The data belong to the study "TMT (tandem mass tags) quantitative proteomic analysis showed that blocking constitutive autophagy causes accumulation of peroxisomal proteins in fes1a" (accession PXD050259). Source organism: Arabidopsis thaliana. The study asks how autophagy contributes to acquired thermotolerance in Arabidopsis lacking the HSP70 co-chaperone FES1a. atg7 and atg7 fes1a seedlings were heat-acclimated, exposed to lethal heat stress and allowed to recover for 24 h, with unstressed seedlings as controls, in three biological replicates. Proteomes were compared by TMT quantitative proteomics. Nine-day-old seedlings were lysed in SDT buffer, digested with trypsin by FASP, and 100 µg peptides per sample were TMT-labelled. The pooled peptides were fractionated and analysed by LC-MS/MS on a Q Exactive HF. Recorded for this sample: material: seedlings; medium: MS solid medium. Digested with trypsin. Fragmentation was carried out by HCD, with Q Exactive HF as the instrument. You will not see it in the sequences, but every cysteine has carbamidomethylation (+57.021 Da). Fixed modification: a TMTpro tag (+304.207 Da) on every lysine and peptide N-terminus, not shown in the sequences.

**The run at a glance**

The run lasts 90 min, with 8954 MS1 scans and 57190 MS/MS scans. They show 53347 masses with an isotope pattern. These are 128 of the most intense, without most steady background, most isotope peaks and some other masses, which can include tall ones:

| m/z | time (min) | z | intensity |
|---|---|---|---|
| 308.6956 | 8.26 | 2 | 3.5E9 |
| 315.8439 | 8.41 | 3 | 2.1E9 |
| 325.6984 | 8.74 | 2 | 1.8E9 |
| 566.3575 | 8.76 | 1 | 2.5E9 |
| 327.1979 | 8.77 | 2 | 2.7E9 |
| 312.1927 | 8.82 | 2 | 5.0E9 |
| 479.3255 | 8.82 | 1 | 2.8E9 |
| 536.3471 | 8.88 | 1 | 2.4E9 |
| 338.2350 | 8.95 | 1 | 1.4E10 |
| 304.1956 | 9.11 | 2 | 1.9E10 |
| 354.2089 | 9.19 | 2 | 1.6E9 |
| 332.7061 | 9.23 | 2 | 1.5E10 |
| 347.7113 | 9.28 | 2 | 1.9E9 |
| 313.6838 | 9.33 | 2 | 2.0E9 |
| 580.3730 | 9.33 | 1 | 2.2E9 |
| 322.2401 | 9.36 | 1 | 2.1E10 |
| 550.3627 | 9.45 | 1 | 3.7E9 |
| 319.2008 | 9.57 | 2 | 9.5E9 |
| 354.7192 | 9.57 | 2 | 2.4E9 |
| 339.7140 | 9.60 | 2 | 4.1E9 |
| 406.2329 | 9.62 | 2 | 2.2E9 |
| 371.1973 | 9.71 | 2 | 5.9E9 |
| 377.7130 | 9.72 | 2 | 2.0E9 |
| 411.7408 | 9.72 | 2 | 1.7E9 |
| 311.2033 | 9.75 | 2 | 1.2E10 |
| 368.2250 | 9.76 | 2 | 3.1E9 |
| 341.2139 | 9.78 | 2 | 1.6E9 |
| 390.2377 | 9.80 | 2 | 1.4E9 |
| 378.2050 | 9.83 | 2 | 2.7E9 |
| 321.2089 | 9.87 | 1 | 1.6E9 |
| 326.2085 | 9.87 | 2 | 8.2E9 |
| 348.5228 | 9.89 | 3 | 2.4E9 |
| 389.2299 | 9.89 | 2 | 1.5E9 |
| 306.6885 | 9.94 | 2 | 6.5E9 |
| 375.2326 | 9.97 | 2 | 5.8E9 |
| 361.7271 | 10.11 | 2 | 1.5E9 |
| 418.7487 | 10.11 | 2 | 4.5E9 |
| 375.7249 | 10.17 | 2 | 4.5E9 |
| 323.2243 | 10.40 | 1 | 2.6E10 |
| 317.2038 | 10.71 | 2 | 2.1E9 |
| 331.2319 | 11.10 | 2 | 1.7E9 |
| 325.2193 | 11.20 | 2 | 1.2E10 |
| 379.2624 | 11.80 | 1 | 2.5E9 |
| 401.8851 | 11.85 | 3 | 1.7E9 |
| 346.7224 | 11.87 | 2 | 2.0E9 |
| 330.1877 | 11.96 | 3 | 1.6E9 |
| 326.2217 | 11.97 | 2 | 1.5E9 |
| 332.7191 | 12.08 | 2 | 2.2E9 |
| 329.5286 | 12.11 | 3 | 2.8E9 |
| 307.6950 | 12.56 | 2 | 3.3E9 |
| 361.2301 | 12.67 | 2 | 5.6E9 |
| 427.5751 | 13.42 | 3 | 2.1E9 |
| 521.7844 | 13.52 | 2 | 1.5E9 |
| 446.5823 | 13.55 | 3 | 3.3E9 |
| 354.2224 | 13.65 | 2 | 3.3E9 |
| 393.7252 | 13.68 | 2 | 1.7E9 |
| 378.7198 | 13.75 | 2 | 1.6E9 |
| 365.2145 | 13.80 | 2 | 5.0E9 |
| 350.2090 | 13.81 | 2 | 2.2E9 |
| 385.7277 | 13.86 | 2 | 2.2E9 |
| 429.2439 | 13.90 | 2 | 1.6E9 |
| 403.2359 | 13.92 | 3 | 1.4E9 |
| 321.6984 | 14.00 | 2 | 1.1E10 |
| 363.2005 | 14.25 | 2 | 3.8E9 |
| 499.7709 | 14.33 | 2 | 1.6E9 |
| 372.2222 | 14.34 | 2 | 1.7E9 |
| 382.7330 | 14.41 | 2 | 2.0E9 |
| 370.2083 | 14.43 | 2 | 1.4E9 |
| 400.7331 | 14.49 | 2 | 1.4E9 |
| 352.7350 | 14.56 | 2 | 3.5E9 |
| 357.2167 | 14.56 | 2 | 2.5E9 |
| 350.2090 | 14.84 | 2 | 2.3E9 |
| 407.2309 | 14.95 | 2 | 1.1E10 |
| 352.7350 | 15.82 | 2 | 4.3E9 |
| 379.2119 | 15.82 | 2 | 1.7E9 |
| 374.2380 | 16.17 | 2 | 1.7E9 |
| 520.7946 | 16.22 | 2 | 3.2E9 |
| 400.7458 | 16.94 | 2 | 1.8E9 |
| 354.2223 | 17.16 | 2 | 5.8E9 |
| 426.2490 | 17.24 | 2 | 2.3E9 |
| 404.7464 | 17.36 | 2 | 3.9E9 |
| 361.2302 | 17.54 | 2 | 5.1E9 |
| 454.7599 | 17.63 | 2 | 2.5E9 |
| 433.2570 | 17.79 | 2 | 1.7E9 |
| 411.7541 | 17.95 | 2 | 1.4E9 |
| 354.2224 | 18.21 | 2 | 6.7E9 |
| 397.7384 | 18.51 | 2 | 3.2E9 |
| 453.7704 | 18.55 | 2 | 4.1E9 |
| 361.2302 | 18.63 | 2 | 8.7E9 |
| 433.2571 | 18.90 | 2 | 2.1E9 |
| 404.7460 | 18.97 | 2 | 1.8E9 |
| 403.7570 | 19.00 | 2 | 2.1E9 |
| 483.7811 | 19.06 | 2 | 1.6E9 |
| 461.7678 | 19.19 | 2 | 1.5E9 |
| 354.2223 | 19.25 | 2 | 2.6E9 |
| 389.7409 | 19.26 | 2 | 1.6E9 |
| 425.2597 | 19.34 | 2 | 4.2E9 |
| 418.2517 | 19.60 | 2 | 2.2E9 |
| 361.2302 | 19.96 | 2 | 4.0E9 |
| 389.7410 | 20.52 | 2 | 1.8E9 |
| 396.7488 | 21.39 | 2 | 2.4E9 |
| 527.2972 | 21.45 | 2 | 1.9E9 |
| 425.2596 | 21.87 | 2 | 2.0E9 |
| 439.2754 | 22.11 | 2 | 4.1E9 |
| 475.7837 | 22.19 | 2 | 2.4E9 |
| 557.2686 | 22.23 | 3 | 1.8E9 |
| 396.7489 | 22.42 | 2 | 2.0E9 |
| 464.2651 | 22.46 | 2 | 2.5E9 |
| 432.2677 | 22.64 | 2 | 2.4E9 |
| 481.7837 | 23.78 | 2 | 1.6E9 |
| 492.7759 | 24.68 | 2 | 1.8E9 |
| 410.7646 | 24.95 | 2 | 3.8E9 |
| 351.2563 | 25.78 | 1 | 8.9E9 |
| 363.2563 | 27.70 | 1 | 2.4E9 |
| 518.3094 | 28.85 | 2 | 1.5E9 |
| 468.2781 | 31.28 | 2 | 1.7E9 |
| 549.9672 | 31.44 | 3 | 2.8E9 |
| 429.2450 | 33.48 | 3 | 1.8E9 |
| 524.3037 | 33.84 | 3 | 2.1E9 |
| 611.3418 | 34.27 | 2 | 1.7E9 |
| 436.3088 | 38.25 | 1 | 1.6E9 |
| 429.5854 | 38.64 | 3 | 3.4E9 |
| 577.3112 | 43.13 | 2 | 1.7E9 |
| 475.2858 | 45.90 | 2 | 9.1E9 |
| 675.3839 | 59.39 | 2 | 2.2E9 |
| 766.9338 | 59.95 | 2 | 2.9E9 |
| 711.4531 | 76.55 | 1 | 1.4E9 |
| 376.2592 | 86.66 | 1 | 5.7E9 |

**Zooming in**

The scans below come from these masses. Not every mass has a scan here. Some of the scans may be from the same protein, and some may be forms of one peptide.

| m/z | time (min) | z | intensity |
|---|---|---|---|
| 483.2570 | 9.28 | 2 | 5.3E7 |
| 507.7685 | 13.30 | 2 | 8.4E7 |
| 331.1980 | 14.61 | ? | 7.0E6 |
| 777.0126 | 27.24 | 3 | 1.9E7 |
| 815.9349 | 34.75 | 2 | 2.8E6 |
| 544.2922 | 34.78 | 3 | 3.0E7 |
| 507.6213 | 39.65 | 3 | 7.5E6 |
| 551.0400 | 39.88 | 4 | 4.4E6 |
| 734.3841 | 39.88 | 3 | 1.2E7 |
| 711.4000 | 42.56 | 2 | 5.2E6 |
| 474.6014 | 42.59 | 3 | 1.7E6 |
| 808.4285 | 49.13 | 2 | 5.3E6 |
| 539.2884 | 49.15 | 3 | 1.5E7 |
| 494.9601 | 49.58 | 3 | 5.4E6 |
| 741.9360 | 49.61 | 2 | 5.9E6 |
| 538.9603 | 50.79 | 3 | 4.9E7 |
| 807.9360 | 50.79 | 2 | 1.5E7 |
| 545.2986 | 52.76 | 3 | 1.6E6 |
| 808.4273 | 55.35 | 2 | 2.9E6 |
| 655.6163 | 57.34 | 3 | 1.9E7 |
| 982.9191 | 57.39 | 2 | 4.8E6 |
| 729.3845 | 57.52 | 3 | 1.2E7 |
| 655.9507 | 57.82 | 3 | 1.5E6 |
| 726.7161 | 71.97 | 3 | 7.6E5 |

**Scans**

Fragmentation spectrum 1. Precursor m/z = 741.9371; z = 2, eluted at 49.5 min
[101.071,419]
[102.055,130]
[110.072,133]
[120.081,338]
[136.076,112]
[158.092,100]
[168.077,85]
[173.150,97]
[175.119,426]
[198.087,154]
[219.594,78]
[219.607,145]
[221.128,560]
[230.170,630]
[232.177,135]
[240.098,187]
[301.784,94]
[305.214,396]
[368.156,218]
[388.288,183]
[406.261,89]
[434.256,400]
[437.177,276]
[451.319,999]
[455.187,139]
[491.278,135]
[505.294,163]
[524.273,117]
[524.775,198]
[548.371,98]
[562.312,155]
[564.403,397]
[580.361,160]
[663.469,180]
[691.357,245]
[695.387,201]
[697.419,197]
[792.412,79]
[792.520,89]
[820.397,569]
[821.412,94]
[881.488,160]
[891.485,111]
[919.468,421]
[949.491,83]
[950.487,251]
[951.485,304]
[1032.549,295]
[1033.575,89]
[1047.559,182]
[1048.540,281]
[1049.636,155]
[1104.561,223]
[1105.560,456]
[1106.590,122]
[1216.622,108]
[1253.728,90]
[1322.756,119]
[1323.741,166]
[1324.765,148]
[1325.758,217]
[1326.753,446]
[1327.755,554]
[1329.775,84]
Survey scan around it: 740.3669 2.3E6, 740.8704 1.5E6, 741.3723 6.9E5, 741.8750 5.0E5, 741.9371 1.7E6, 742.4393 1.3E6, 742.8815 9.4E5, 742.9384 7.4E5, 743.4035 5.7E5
Labelled peaks: 451.319 y1; 564.403 y2; 663.469 y3; 792.520 y4; 434.256 b1; 491.278 b2; 562.312 b3; 691.357 b4; 820.397 b5; 919.468 b6; 1032.549 b7; 406.261 a1; 102.055 E immonium; 305.214 intact tag
Interpretation: EGAEEVLK
Confidence in the match: very strong
Protein: Cytochrome P450 71B5 (CYP71B5, O65784) (or a close relative)

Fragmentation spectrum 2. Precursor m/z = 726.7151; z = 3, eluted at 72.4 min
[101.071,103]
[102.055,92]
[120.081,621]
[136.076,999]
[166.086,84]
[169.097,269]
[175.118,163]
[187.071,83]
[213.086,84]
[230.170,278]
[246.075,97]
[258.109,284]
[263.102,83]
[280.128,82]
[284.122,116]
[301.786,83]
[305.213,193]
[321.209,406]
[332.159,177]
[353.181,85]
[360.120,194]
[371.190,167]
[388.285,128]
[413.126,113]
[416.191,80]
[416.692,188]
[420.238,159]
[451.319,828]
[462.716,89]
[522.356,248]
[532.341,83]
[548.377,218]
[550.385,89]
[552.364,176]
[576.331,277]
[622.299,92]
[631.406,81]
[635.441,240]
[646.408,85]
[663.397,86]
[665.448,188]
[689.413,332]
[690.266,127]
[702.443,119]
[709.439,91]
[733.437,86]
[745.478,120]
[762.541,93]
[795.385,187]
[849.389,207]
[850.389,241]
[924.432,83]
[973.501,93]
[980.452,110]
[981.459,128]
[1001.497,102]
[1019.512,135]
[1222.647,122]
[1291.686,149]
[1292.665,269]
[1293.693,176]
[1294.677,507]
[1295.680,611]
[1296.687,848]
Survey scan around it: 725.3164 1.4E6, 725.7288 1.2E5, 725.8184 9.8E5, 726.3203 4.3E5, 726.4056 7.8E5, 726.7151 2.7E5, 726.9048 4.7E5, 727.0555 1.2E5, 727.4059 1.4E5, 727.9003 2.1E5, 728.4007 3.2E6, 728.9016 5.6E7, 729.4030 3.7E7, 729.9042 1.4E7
Labelled peaks: 451.319 y1; 522.356 y2; 635.441 y3; 420.238 b1; 795.385 b4; 924.432 b5; 102.055 E immonium; 120.081 F immonium; 305.213 intact tag
Interpretation: DIDM[Oxidation]EEDGAFVIAK at M+1
Confidence in the match: moderate
Protein: Cytochrome P450 71B5 (CYP71B5, O65784), if the peptide is right

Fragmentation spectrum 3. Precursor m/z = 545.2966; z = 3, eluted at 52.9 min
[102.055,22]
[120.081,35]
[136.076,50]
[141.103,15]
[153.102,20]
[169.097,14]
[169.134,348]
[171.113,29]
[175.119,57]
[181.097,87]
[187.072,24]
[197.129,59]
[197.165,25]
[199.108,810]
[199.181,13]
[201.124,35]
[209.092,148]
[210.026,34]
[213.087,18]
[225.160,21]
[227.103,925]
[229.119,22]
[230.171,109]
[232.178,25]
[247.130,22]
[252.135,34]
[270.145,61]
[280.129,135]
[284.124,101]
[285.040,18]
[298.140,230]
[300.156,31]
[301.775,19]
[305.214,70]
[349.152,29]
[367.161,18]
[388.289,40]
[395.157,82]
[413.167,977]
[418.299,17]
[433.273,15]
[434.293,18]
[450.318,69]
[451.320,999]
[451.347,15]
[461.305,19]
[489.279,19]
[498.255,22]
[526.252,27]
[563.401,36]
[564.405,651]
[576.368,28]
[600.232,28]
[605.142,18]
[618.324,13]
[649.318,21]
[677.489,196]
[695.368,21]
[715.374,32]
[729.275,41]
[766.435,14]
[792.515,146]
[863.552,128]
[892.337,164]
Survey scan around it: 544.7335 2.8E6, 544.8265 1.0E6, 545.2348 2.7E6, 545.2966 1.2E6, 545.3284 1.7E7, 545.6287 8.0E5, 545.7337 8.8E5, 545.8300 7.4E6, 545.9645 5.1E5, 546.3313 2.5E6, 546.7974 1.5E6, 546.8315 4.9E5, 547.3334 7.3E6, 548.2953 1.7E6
Labelled peaks: 175.119 y1; 489.279 y4; 618.324 y5; 715.374 y6; 418.299 b1; 576.368 b3; 102.055 E immonium; 305.214 intact tag
Interpretation: LTGIDDPESVQR
Confidence in the match: weak
Protein: Scarecrow-like protein 1 (SCL1, Q9SDQ3), if the peptide is right

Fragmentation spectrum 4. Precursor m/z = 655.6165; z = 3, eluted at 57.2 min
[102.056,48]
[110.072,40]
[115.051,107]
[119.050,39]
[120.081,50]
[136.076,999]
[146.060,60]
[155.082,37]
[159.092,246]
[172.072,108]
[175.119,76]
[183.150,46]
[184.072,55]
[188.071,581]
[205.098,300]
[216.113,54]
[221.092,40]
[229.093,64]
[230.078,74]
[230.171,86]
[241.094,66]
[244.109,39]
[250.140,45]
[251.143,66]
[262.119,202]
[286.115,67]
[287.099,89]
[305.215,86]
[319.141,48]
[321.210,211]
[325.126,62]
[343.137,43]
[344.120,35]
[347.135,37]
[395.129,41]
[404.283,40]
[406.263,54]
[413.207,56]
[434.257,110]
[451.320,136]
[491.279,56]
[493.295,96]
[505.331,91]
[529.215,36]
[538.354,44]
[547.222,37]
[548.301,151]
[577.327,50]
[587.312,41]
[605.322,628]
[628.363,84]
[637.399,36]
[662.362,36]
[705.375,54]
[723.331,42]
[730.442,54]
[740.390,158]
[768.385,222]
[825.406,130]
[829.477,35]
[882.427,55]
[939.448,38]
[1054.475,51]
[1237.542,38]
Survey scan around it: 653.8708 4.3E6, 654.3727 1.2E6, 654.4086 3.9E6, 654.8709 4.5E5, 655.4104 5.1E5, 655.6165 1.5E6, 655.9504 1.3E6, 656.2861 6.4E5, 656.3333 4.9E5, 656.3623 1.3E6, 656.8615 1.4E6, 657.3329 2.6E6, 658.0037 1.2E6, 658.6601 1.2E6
Labelled peaks: 205.098 y1; 262.119 y2; 319.141 y3; 547.222 y7; 434.257 b1; 491.279 b2; 548.301 b3; 605.322 b4; 768.385 b5; 825.406 b6; 882.427 b7; 939.448 b8; 1054.475 b9; 244.109 y2-H2O; 587.312 b4-H2O; 1237.542 b12-H2O; 406.263 a1; 577.327 a4; 740.390 a5; 115.051 int GG; 172.072 int GGG; 221.092 int GY; 229.093 int GGGG; 230.078 int GGD; 287.099 int GGGD; 102.056 E immonium; 136.076 Y immonium; 159.092 W immonium; 305.215 intact tag
Interpretation: EGGGYGGGDGGSYGGGGGGW
Confidence in the match: very strong
Protein: Glycine-rich RNA-binding protein 8 (RBG8, Q03251)

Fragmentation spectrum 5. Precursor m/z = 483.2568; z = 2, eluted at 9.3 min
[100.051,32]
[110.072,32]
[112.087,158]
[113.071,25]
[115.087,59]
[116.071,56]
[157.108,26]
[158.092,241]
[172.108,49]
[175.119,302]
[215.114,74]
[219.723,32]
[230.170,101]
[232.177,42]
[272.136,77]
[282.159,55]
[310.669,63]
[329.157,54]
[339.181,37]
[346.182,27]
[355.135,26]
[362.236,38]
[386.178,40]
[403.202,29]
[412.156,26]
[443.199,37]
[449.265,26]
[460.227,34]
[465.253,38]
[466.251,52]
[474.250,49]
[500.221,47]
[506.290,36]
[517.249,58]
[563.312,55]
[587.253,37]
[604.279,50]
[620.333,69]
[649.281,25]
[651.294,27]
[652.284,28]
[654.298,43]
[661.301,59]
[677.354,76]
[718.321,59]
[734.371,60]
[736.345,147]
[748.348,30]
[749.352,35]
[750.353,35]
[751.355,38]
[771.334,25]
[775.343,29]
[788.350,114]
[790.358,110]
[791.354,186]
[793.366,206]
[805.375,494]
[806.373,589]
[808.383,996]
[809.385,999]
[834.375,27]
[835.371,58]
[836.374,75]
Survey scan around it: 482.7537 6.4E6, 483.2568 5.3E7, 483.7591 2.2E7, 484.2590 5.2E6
Labelled peaks: 175.119 y1; 346.182 y4; 403.202 y5; 460.227 y6; 517.249 y7; 604.279 y8; 362.236 b1; 449.265 b2; 506.290 b3; 563.312 b4; 620.333 b5; 677.354 b6; 734.371 b7; 157.108 y1-H2O; 158.092 y1-NH3; 215.114 y2-NH3; 272.136 y3-NH3; 329.157 y4-NH3; 386.178 y5-NH3; 443.199 y6-NH3; 500.221 y7-NH3; 587.253 y8-NH3; 474.250 precursor-H2O 2+; 112.087 R-NH3 immonium
Interpretation: GSGGGGGGR
Confidence in the match: very strong
Protein: Glycine-rich RNA-binding protein 8 (RBG8, Q03251) (or a close relative)

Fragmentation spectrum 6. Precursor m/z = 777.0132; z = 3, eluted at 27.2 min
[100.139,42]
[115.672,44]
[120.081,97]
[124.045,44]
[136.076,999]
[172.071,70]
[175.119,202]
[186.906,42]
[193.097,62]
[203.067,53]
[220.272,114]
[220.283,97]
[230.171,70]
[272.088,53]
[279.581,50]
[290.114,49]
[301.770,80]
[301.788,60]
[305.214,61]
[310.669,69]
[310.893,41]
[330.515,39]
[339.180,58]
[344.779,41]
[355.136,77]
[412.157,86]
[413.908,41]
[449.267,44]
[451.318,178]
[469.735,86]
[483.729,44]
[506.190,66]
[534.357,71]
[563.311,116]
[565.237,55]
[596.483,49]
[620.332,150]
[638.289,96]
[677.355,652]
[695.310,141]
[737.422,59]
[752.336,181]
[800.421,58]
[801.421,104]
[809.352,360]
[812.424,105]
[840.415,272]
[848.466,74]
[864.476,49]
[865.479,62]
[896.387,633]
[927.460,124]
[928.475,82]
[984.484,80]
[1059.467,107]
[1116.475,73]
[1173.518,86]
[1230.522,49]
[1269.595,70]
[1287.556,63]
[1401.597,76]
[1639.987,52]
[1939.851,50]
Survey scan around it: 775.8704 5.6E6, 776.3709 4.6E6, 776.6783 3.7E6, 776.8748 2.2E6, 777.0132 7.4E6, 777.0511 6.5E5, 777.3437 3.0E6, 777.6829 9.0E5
Labelled peaks: 175.119 y1; 638.289 y6; 695.310 y7; 752.336 y8; 809.352 y9; 896.387 y10; 1059.467 y11; 1116.475 y12; 1230.522 y14; 1287.556 y15; 1401.597 y17; 449.267 b2; 563.311 b4; 620.332 b5; 677.355 b6; 840.415 b7; 927.460 b8; 984.484 b9; 1269.595 b14; 812.424 a7; 172.071 int GGG; 136.076 Y immonium; 305.214 intact tag
Interpretation: SGGGGGYSGGGGGGYSGGGGGGYER at M+1
Confidence in the match: very strong
Protein: Glycine-rich RNA-binding protein 8 (RBG8, Q03251)

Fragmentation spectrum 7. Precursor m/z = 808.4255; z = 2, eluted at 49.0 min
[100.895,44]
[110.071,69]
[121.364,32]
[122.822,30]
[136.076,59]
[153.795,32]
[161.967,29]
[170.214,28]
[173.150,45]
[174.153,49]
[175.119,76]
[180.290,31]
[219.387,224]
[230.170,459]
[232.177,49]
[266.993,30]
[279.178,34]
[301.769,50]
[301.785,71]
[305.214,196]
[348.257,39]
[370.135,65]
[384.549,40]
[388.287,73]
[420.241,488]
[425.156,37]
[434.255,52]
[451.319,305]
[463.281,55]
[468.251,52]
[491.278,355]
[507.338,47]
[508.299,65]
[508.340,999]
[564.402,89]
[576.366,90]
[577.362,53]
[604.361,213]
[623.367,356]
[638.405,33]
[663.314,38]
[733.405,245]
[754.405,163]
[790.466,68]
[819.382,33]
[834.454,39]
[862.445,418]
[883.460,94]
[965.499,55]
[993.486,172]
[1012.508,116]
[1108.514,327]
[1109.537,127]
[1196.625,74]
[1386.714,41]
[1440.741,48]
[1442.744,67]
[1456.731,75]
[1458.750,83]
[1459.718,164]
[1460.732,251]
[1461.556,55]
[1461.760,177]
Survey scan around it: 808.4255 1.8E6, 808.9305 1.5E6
Labelled peaks: 451.319 y1; 508.340 y2; 623.367 y3; 754.405 y4; 420.241 b1; 491.278 b2; 604.361 b3; 733.405 b4; 862.445 b5; 993.486 b6; 1108.514 b7; 463.281 a2; 576.366 a3; 834.454 a5; 305.214 intact tag
Interpretation: DAIEEMN[Deamidated]GK
Confidence in the match: very strong
Protein: Glycine-rich RNA-binding protein 8 (RBG8, Q03251)

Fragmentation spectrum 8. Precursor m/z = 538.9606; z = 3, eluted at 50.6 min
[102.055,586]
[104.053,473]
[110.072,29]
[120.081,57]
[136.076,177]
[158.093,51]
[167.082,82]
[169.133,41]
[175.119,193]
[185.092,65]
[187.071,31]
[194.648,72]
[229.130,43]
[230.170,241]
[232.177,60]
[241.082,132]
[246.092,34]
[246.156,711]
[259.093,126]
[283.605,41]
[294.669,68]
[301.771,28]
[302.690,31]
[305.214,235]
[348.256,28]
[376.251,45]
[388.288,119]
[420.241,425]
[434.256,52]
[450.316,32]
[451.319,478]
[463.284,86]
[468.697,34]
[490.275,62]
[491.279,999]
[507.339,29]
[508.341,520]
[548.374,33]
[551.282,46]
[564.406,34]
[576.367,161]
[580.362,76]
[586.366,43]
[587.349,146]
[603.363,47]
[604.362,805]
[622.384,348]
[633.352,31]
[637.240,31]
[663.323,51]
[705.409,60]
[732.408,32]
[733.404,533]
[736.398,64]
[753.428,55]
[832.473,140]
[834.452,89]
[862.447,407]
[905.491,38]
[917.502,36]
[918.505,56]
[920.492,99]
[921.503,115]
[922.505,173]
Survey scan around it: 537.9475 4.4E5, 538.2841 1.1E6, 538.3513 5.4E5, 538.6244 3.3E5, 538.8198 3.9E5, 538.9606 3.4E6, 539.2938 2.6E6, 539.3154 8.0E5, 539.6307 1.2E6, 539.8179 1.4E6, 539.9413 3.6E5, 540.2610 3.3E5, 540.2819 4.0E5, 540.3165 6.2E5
Relative to scan 7, this peptide measures about 0.98 Da lighter. Recurring here: that scan's b1, b2, b3, b4, b5, y1 and y2. Moved by the same mass: scan 7's y3 to 622.384, y4 to 753.428.
Labelled peaks: 451.319 y1; 508.341 y2; 622.384 y3; 753.428 y4; 420.241 b1; 491.279 b2; 604.362 b3; 733.404 b4; 862.447 b5; 736.398 y4-NH3; 463.284 a2; 576.367 a3; 705.409 a4; 834.452 a5; 241.082 int EE-H2O; 246.092 int MN; 259.093 int EE; 102.055 E immonium; 104.053 M immonium; 305.214 intact tag
Interpretation: DAIEEMNGK
Confidence in the match: very strong
Protein: Glycine-rich RNA-binding protein 8 (RBG8, Q03251)

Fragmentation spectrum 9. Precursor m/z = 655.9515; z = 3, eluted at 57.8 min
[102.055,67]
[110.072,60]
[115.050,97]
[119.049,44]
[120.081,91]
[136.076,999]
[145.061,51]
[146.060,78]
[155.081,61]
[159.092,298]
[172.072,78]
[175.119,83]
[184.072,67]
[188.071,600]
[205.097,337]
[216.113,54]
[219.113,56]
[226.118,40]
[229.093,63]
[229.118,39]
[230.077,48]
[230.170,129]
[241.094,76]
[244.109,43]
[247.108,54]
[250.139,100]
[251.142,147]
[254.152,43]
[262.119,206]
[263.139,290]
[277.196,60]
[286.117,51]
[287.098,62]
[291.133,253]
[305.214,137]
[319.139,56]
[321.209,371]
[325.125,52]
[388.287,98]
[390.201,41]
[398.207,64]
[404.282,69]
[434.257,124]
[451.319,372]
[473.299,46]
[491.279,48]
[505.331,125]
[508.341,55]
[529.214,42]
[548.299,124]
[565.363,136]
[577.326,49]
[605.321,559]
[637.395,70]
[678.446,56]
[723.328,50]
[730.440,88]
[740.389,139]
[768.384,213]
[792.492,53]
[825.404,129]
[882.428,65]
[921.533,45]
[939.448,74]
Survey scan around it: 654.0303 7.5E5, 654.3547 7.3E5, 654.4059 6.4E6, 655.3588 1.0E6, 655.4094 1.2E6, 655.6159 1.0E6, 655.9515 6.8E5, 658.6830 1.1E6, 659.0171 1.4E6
Labelled peaks: 205.097 y1; 262.119 y2; 319.139 y3; 434.257 b1; 491.279 b2; 548.299 b3; 605.321 b4; 768.384 b5; 825.404 b6; 882.428 b7; 939.448 b8; 244.109 y2-H2O; 577.326 a4; 740.389 a5; 172.072 int GGG; 229.093 int GGGG; 230.077 int GGD; 287.098 int GGGD; 102.055 E immonium; 136.076 Y immonium; 159.092 W immonium; 305.214 intact tag
Interpretation: EGGGYGGGDGGSYGGGGGGW at M+1
Confidence in the match: very strong
Protein: Glycine-rich RNA-binding protein 8 (RBG8, Q03251)

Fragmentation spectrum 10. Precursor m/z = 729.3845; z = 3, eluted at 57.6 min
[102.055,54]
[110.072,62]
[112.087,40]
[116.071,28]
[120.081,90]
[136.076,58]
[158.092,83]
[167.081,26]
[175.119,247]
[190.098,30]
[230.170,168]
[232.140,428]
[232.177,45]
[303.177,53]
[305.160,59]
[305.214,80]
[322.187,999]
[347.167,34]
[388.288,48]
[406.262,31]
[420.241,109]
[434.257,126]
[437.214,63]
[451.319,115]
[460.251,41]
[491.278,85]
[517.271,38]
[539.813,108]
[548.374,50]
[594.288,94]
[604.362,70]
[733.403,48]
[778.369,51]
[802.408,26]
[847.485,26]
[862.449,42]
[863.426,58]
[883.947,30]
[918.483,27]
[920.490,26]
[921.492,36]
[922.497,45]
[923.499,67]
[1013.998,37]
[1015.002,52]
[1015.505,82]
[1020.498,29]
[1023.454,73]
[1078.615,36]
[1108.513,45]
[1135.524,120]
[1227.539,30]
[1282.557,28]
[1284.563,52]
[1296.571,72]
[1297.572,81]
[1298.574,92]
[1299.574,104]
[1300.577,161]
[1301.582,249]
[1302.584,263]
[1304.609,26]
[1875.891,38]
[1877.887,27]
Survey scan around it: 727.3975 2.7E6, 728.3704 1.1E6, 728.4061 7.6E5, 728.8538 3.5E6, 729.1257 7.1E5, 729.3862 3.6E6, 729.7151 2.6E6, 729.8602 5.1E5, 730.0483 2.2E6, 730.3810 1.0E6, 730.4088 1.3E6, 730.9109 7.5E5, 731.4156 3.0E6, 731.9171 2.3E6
Relative to scan 7, the neutral mass is about 570.30 Da heavier. Recurring here: scan 7's b1, b2, b3, b4, b5 and b7. Moved by the same mass: that scan's y2 to 1078.615 (y7 here).
Labelled peaks: 175.119 y1; 232.140 y2; 347.167 y3; 460.251 y4; 1078.615 y7; 539.813 y7 2+; 883.947 y13 2+; 420.241 b1; 491.278 b2; 604.362 b3; 733.403 b4; 862.449 b5; 1108.513 b7; 920.490 b11 2+; 158.092 y1-NH3; 102.055 E immonium; 112.087 R-NH3 immonium; 305.214 intact tag
Interpretation: DAIEEMN[Deamidated]GKELDGR
Confidence in the match: strong
Protein: Glycine-rich RNA-binding protein 8 (RBG8, Q03251)

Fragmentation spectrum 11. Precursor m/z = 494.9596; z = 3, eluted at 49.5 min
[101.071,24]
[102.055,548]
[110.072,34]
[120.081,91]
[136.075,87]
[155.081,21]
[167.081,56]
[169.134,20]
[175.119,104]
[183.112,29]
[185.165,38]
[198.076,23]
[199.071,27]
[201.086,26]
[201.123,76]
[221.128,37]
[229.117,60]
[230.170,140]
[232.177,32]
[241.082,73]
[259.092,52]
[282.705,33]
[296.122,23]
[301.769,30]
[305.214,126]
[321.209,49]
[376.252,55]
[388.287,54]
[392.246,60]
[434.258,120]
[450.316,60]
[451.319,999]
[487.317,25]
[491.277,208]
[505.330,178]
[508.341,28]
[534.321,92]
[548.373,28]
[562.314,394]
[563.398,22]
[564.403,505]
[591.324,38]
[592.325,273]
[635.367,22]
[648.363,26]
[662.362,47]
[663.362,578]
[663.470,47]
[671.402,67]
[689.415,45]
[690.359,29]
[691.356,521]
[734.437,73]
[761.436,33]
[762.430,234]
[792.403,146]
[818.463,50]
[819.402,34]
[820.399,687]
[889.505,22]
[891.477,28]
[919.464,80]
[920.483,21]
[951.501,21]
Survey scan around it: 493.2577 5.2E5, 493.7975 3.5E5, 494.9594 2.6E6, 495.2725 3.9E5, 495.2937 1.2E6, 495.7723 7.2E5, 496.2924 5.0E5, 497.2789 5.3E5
Same neutral mass as scan 1, at another charge and at about the same time. The peaks in common include that scan's b2, b3, b4, b5, b6, y1, y2 and y3.
Labelled peaks: 451.319 y1; 564.403 y2; 282.705 y2 2+; 663.470 y3; 434.258 b1; 491.277 b2; 562.314 b3; 691.356 b4; 820.399 b5; 919.464 b6; 534.321 a3; 663.362 a4; 792.403 a5; 891.477 a6; 201.086 int AE; 201.123 int EV-CO; 229.117 int EV; 241.082 int EE-H2O; 259.092 int EE; 102.055 E immonium; 305.214 intact tag
Interpretation: EGAEEVLK
Confidence in the match: very strong
Protein: Cytochrome P450 71B5 (CYP71B5, O65784) (or a close relative)

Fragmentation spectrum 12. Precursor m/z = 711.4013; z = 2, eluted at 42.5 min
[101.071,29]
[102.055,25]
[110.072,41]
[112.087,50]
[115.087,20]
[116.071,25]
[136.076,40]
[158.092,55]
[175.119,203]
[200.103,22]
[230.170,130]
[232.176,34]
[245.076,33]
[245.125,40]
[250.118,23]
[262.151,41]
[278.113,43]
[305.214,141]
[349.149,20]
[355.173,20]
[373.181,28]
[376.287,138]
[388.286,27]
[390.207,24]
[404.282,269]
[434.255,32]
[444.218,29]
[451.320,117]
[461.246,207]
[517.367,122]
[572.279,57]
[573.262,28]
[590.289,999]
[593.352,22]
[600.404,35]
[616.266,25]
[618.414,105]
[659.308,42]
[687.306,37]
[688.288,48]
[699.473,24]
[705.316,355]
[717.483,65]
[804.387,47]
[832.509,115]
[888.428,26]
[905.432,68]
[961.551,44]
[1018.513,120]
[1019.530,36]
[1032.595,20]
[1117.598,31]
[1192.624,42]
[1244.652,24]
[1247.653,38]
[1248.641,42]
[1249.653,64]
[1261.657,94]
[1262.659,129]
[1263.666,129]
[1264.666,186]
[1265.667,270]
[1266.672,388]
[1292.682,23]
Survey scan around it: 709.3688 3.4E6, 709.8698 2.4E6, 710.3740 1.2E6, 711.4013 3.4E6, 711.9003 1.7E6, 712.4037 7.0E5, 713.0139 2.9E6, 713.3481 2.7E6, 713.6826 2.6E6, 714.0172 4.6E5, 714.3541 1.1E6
Labelled peaks: 175.119 y1; 262.151 y2; 390.207 y3; 461.246 y4; 590.289 y5; 705.316 y6; 804.387 y7; 905.432 y8; 1018.513 y9; 404.282 b1; 517.367 b2; 618.414 b3; 717.483 b4; 832.509 b5; 961.551 b6; 1032.595 b7; 158.092 y1-NH3; 245.125 y2-NH3; 373.181 y3-NH3; 444.218 y4-NH3; 572.279 y5-H2O; 573.262 y5-NH3; 687.306 y6-H2O; 688.288 y6-NH3; 600.404 b3-H2O; 699.473 b4-H2O; 376.287 a1; 200.103 int AQ; 245.076 int N[Deamidated]E; 101.071 Q immonium; 102.055 E immonium; 112.087 R-NH3 immonium; 305.214 intact tag
Interpretation: VITVN[Deamidated]EAQSR
Confidence in the match: very strong
Protein: Glycine-rich RNA-binding protein 8 (RBG8, Q03251)

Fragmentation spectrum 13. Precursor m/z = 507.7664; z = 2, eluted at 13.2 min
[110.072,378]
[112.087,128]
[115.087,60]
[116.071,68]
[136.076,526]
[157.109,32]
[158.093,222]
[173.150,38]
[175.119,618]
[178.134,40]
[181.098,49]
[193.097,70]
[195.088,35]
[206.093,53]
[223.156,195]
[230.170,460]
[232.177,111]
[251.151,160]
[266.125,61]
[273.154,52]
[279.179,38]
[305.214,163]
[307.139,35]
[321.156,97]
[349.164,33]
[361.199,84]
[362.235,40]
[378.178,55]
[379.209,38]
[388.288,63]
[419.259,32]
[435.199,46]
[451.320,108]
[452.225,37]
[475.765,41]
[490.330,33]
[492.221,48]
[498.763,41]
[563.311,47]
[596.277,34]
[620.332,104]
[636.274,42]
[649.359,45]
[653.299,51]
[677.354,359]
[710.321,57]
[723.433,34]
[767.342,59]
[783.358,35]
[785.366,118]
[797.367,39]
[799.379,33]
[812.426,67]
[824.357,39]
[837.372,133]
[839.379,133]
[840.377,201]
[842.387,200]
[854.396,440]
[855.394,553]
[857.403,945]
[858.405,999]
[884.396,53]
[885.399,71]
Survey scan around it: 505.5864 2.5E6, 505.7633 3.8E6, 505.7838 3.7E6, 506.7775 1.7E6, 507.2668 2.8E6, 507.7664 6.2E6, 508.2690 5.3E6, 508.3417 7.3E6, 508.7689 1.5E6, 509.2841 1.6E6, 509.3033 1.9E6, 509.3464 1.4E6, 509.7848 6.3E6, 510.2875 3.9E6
Labelled peaks: 175.119 y1; 452.225 y4; 596.277 y6; 653.299 y7; 362.235 b1; 419.259 b2; 563.311 b4; 620.332 b5; 677.354 b6; 157.109 y1-H2O; 158.093 y1-NH3; 321.156 y2-NH3; 378.178 y3-NH3; 435.199 y4-NH3; 492.221 y5-NH3; 636.274 y7-NH3; 649.359 a6; 498.763 precursor-H2O 2+; 112.087 R-NH3 immonium; 136.076 Y immonium; 305.214 intact tag
Interpretation: GGSGGGYR
Confidence in the match: very strong
Protein: Glycine-rich RNA-binding protein 8 (RBG8, Q03251)

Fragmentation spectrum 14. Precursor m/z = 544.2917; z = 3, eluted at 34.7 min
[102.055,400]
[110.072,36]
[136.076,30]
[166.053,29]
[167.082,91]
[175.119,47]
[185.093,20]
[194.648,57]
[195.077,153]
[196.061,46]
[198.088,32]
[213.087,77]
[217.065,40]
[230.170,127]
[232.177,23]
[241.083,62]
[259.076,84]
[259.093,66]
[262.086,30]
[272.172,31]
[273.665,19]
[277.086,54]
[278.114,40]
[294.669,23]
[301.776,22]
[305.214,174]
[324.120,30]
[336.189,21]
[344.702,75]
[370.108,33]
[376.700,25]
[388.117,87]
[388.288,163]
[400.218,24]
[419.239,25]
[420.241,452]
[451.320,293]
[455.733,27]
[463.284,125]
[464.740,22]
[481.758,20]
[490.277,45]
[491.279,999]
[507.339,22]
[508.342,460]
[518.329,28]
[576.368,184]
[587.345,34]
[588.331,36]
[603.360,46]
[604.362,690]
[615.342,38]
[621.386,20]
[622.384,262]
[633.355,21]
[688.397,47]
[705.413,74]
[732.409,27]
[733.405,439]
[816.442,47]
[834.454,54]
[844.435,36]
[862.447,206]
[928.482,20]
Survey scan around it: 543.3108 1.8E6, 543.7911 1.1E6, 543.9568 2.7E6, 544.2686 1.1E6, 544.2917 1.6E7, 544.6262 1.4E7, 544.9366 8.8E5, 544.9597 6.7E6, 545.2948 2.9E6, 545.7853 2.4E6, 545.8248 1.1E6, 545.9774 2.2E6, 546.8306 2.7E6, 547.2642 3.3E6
Compared with scan 8, this peptide measures about 15.99 Da heavier. Shared peaks include scan 8's b1, b2, b3, b4, b5, y1, y2 and y3.
Labelled peaks: 451.320 y1; 508.342 y2; 622.384 y3; 420.241 b1; 491.279 b2; 604.362 b3; 733.405 b4; 862.447 b5; 376.700 y4-NH3 2+; 844.435 b5-H2O; 463.284 a2; 576.368 a3; 705.413 a4; 834.454 a5; 241.083 int EE-H2O; 259.076 int EM[Oxidation]-H2O; 259.093 int EE; 262.086 int M[Oxidation]N; 277.086 int EM[Oxidation]; 102.055 E immonium; 305.214 intact tag
Interpretation: DAIEEM[Oxidation]NGK
Confidence in the match: very strong
Protein: Glycine-rich RNA-binding protein 8 (RBG8, Q03251)

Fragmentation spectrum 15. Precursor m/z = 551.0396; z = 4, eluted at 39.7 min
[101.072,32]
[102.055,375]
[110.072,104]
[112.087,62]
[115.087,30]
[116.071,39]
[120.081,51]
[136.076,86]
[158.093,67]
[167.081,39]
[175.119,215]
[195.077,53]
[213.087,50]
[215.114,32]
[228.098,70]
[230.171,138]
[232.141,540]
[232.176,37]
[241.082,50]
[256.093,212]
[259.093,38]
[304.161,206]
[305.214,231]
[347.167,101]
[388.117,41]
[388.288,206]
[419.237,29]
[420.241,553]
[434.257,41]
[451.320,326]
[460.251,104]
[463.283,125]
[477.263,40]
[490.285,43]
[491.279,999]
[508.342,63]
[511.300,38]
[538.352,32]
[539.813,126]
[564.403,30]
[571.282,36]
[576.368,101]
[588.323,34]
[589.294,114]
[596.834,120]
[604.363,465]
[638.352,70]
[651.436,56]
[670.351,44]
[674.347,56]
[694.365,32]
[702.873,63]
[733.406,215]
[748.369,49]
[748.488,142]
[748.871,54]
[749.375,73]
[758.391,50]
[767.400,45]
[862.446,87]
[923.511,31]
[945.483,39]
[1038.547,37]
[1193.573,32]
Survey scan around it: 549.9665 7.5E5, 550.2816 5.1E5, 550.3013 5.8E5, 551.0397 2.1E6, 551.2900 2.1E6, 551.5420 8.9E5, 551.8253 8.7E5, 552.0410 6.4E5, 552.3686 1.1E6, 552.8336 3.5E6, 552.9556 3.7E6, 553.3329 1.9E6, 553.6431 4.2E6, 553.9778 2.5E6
Against scan 14, this peptide measures about 570.28 Da heavier. Shared peaks include that scan's b1, b2, b3, b4 and b5.
Labelled peaks: 175.119 y1; 232.141 y2; 347.167 y3; 460.251 y4; 589.294 y5; 511.300 y6 2+; 539.813 y7 2+; 596.834 y8 2+; 670.351 y9 2+; 420.241 b1; 491.279 b2; 604.363 b3; 733.406 b4; 862.446 b5; 158.093 y1-NH3; 215.114 y2-NH3; 571.282 y5-H2O; 588.323 y8-NH3 2+; 638.352 y9-CH4SO 2+; 945.483 b6-CH4SO; 463.283 a2; 576.368 a3; 241.082 int EE-H2O; 259.093 int EE; 102.055 E immonium; 112.087 R-NH3 immonium; 305.214 intact tag
Interpretation: DAIEEM[Oxidation]NGKELDGR
Confidence in the match: very strong
Protein: Glycine-rich RNA-binding protein 8 (RBG8, Q03251)

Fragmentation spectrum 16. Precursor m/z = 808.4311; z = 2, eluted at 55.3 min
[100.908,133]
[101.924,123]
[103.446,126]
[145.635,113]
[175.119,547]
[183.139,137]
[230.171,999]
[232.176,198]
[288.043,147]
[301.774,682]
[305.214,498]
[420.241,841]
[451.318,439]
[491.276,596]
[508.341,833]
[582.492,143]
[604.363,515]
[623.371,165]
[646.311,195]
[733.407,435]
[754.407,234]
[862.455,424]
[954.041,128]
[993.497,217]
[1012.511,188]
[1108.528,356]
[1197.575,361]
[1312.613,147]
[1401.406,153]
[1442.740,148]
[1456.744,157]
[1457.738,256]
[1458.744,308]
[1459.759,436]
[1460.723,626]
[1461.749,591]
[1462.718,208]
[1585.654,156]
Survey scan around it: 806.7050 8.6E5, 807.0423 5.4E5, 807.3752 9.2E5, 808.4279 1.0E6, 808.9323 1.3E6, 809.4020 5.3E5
Same precursor as scan 7, but 6 min later. The peaks in common include scan 7's b4, b5, b6, b7, y1, y2, y3 and y4.
Labelled peaks: 451.318 y1; 508.341 y2; 623.371 y3; 754.407 y4; 1012.511 y6; 420.241 b1; 491.276 b2; 604.363 b3; 733.407 b4; 862.455 b5; 993.497 b6; 1108.528 b7; 305.214 intact tag
Interpretation: DAIEEMN[Deamidated]GK
Confidence in the match: very strong
Protein: Glycine-rich RNA-binding protein 8 (RBG8, Q03251)

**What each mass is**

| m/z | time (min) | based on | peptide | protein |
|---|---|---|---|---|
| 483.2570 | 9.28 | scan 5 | GSGGGGGGR | RBG8 (or a close relative) |
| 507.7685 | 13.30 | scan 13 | GGSGGGYR | RBG8 |
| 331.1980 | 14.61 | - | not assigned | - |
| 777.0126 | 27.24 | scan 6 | SGGGGGYSGGGGGGYSGGGGGGYER at M+1 | RBG8 |
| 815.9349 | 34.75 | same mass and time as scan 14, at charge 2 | DAIEEM[Oxidation]NGK | RBG8 |
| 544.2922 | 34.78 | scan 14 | DAIEEM[Oxidation]NGK | RBG8 |
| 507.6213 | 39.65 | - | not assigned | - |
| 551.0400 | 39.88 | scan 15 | DAIEEM[Oxidation]NGKELDGR | RBG8 |
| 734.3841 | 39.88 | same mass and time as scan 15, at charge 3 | DAIEEM[Oxidation]NGKELDGR | RBG8 |
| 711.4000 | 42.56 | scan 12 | VITVN[Deamidated]EAQSR | RBG8 |
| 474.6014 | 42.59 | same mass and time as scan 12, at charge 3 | VITVN[Deamidated]EAQSR | RBG8 |
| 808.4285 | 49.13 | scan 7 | DAIEEMN[Deamidated]GK | RBG8 |
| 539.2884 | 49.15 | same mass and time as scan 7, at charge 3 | DAIEEMN[Deamidated]GK | RBG8 |
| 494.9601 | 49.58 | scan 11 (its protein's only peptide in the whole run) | EGAEEVLK | CYP71B5 (or a close relative) (rests on one peptide) |
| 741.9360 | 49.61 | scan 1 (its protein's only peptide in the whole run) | EGAEEVLK | CYP71B5 (or a close relative) (rests on one peptide) |
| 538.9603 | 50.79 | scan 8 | DAIEEMNGK | RBG8 |
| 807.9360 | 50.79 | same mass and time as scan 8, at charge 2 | DAIEEMNGK | RBG8 |
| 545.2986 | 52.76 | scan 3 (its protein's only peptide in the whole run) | LTGIDDPESVQR (uncertain) | SCL1, if the peptide is right (rests on one peptide) |
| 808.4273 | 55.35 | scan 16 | DAIEEMN[Deamidated]GK | RBG8 |
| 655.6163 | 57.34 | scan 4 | EGGGYGGGDGGSYGGGGGGW | RBG8 |
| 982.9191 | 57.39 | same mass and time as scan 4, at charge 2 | EGGGYGGGDGGSYGGGGGGW | RBG8 |
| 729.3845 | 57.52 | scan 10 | DAIEEMN[Deamidated]GKELDGR | RBG8 |
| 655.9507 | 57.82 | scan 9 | EGGGYGGGDGGSYGGGGGGW at M+1 | RBG8 |
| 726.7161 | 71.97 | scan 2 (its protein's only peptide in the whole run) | DIDM[Oxidation]EEDGAFVIAK at M+1 (uncertain) | CYP71B5, if the peptide is right (rests on one peptide) |

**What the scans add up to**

- Scans 4, 5, 6, 7, 8, 9, 10, 12, 13, 14, 15 and 16: 7 peptides of Glycine-rich RNA-binding protein 8 (RBG8, Q03251). These scans cover residues 62-127 and 150-169 of its 169 residues. 1 of the peptides could also come from a close relative.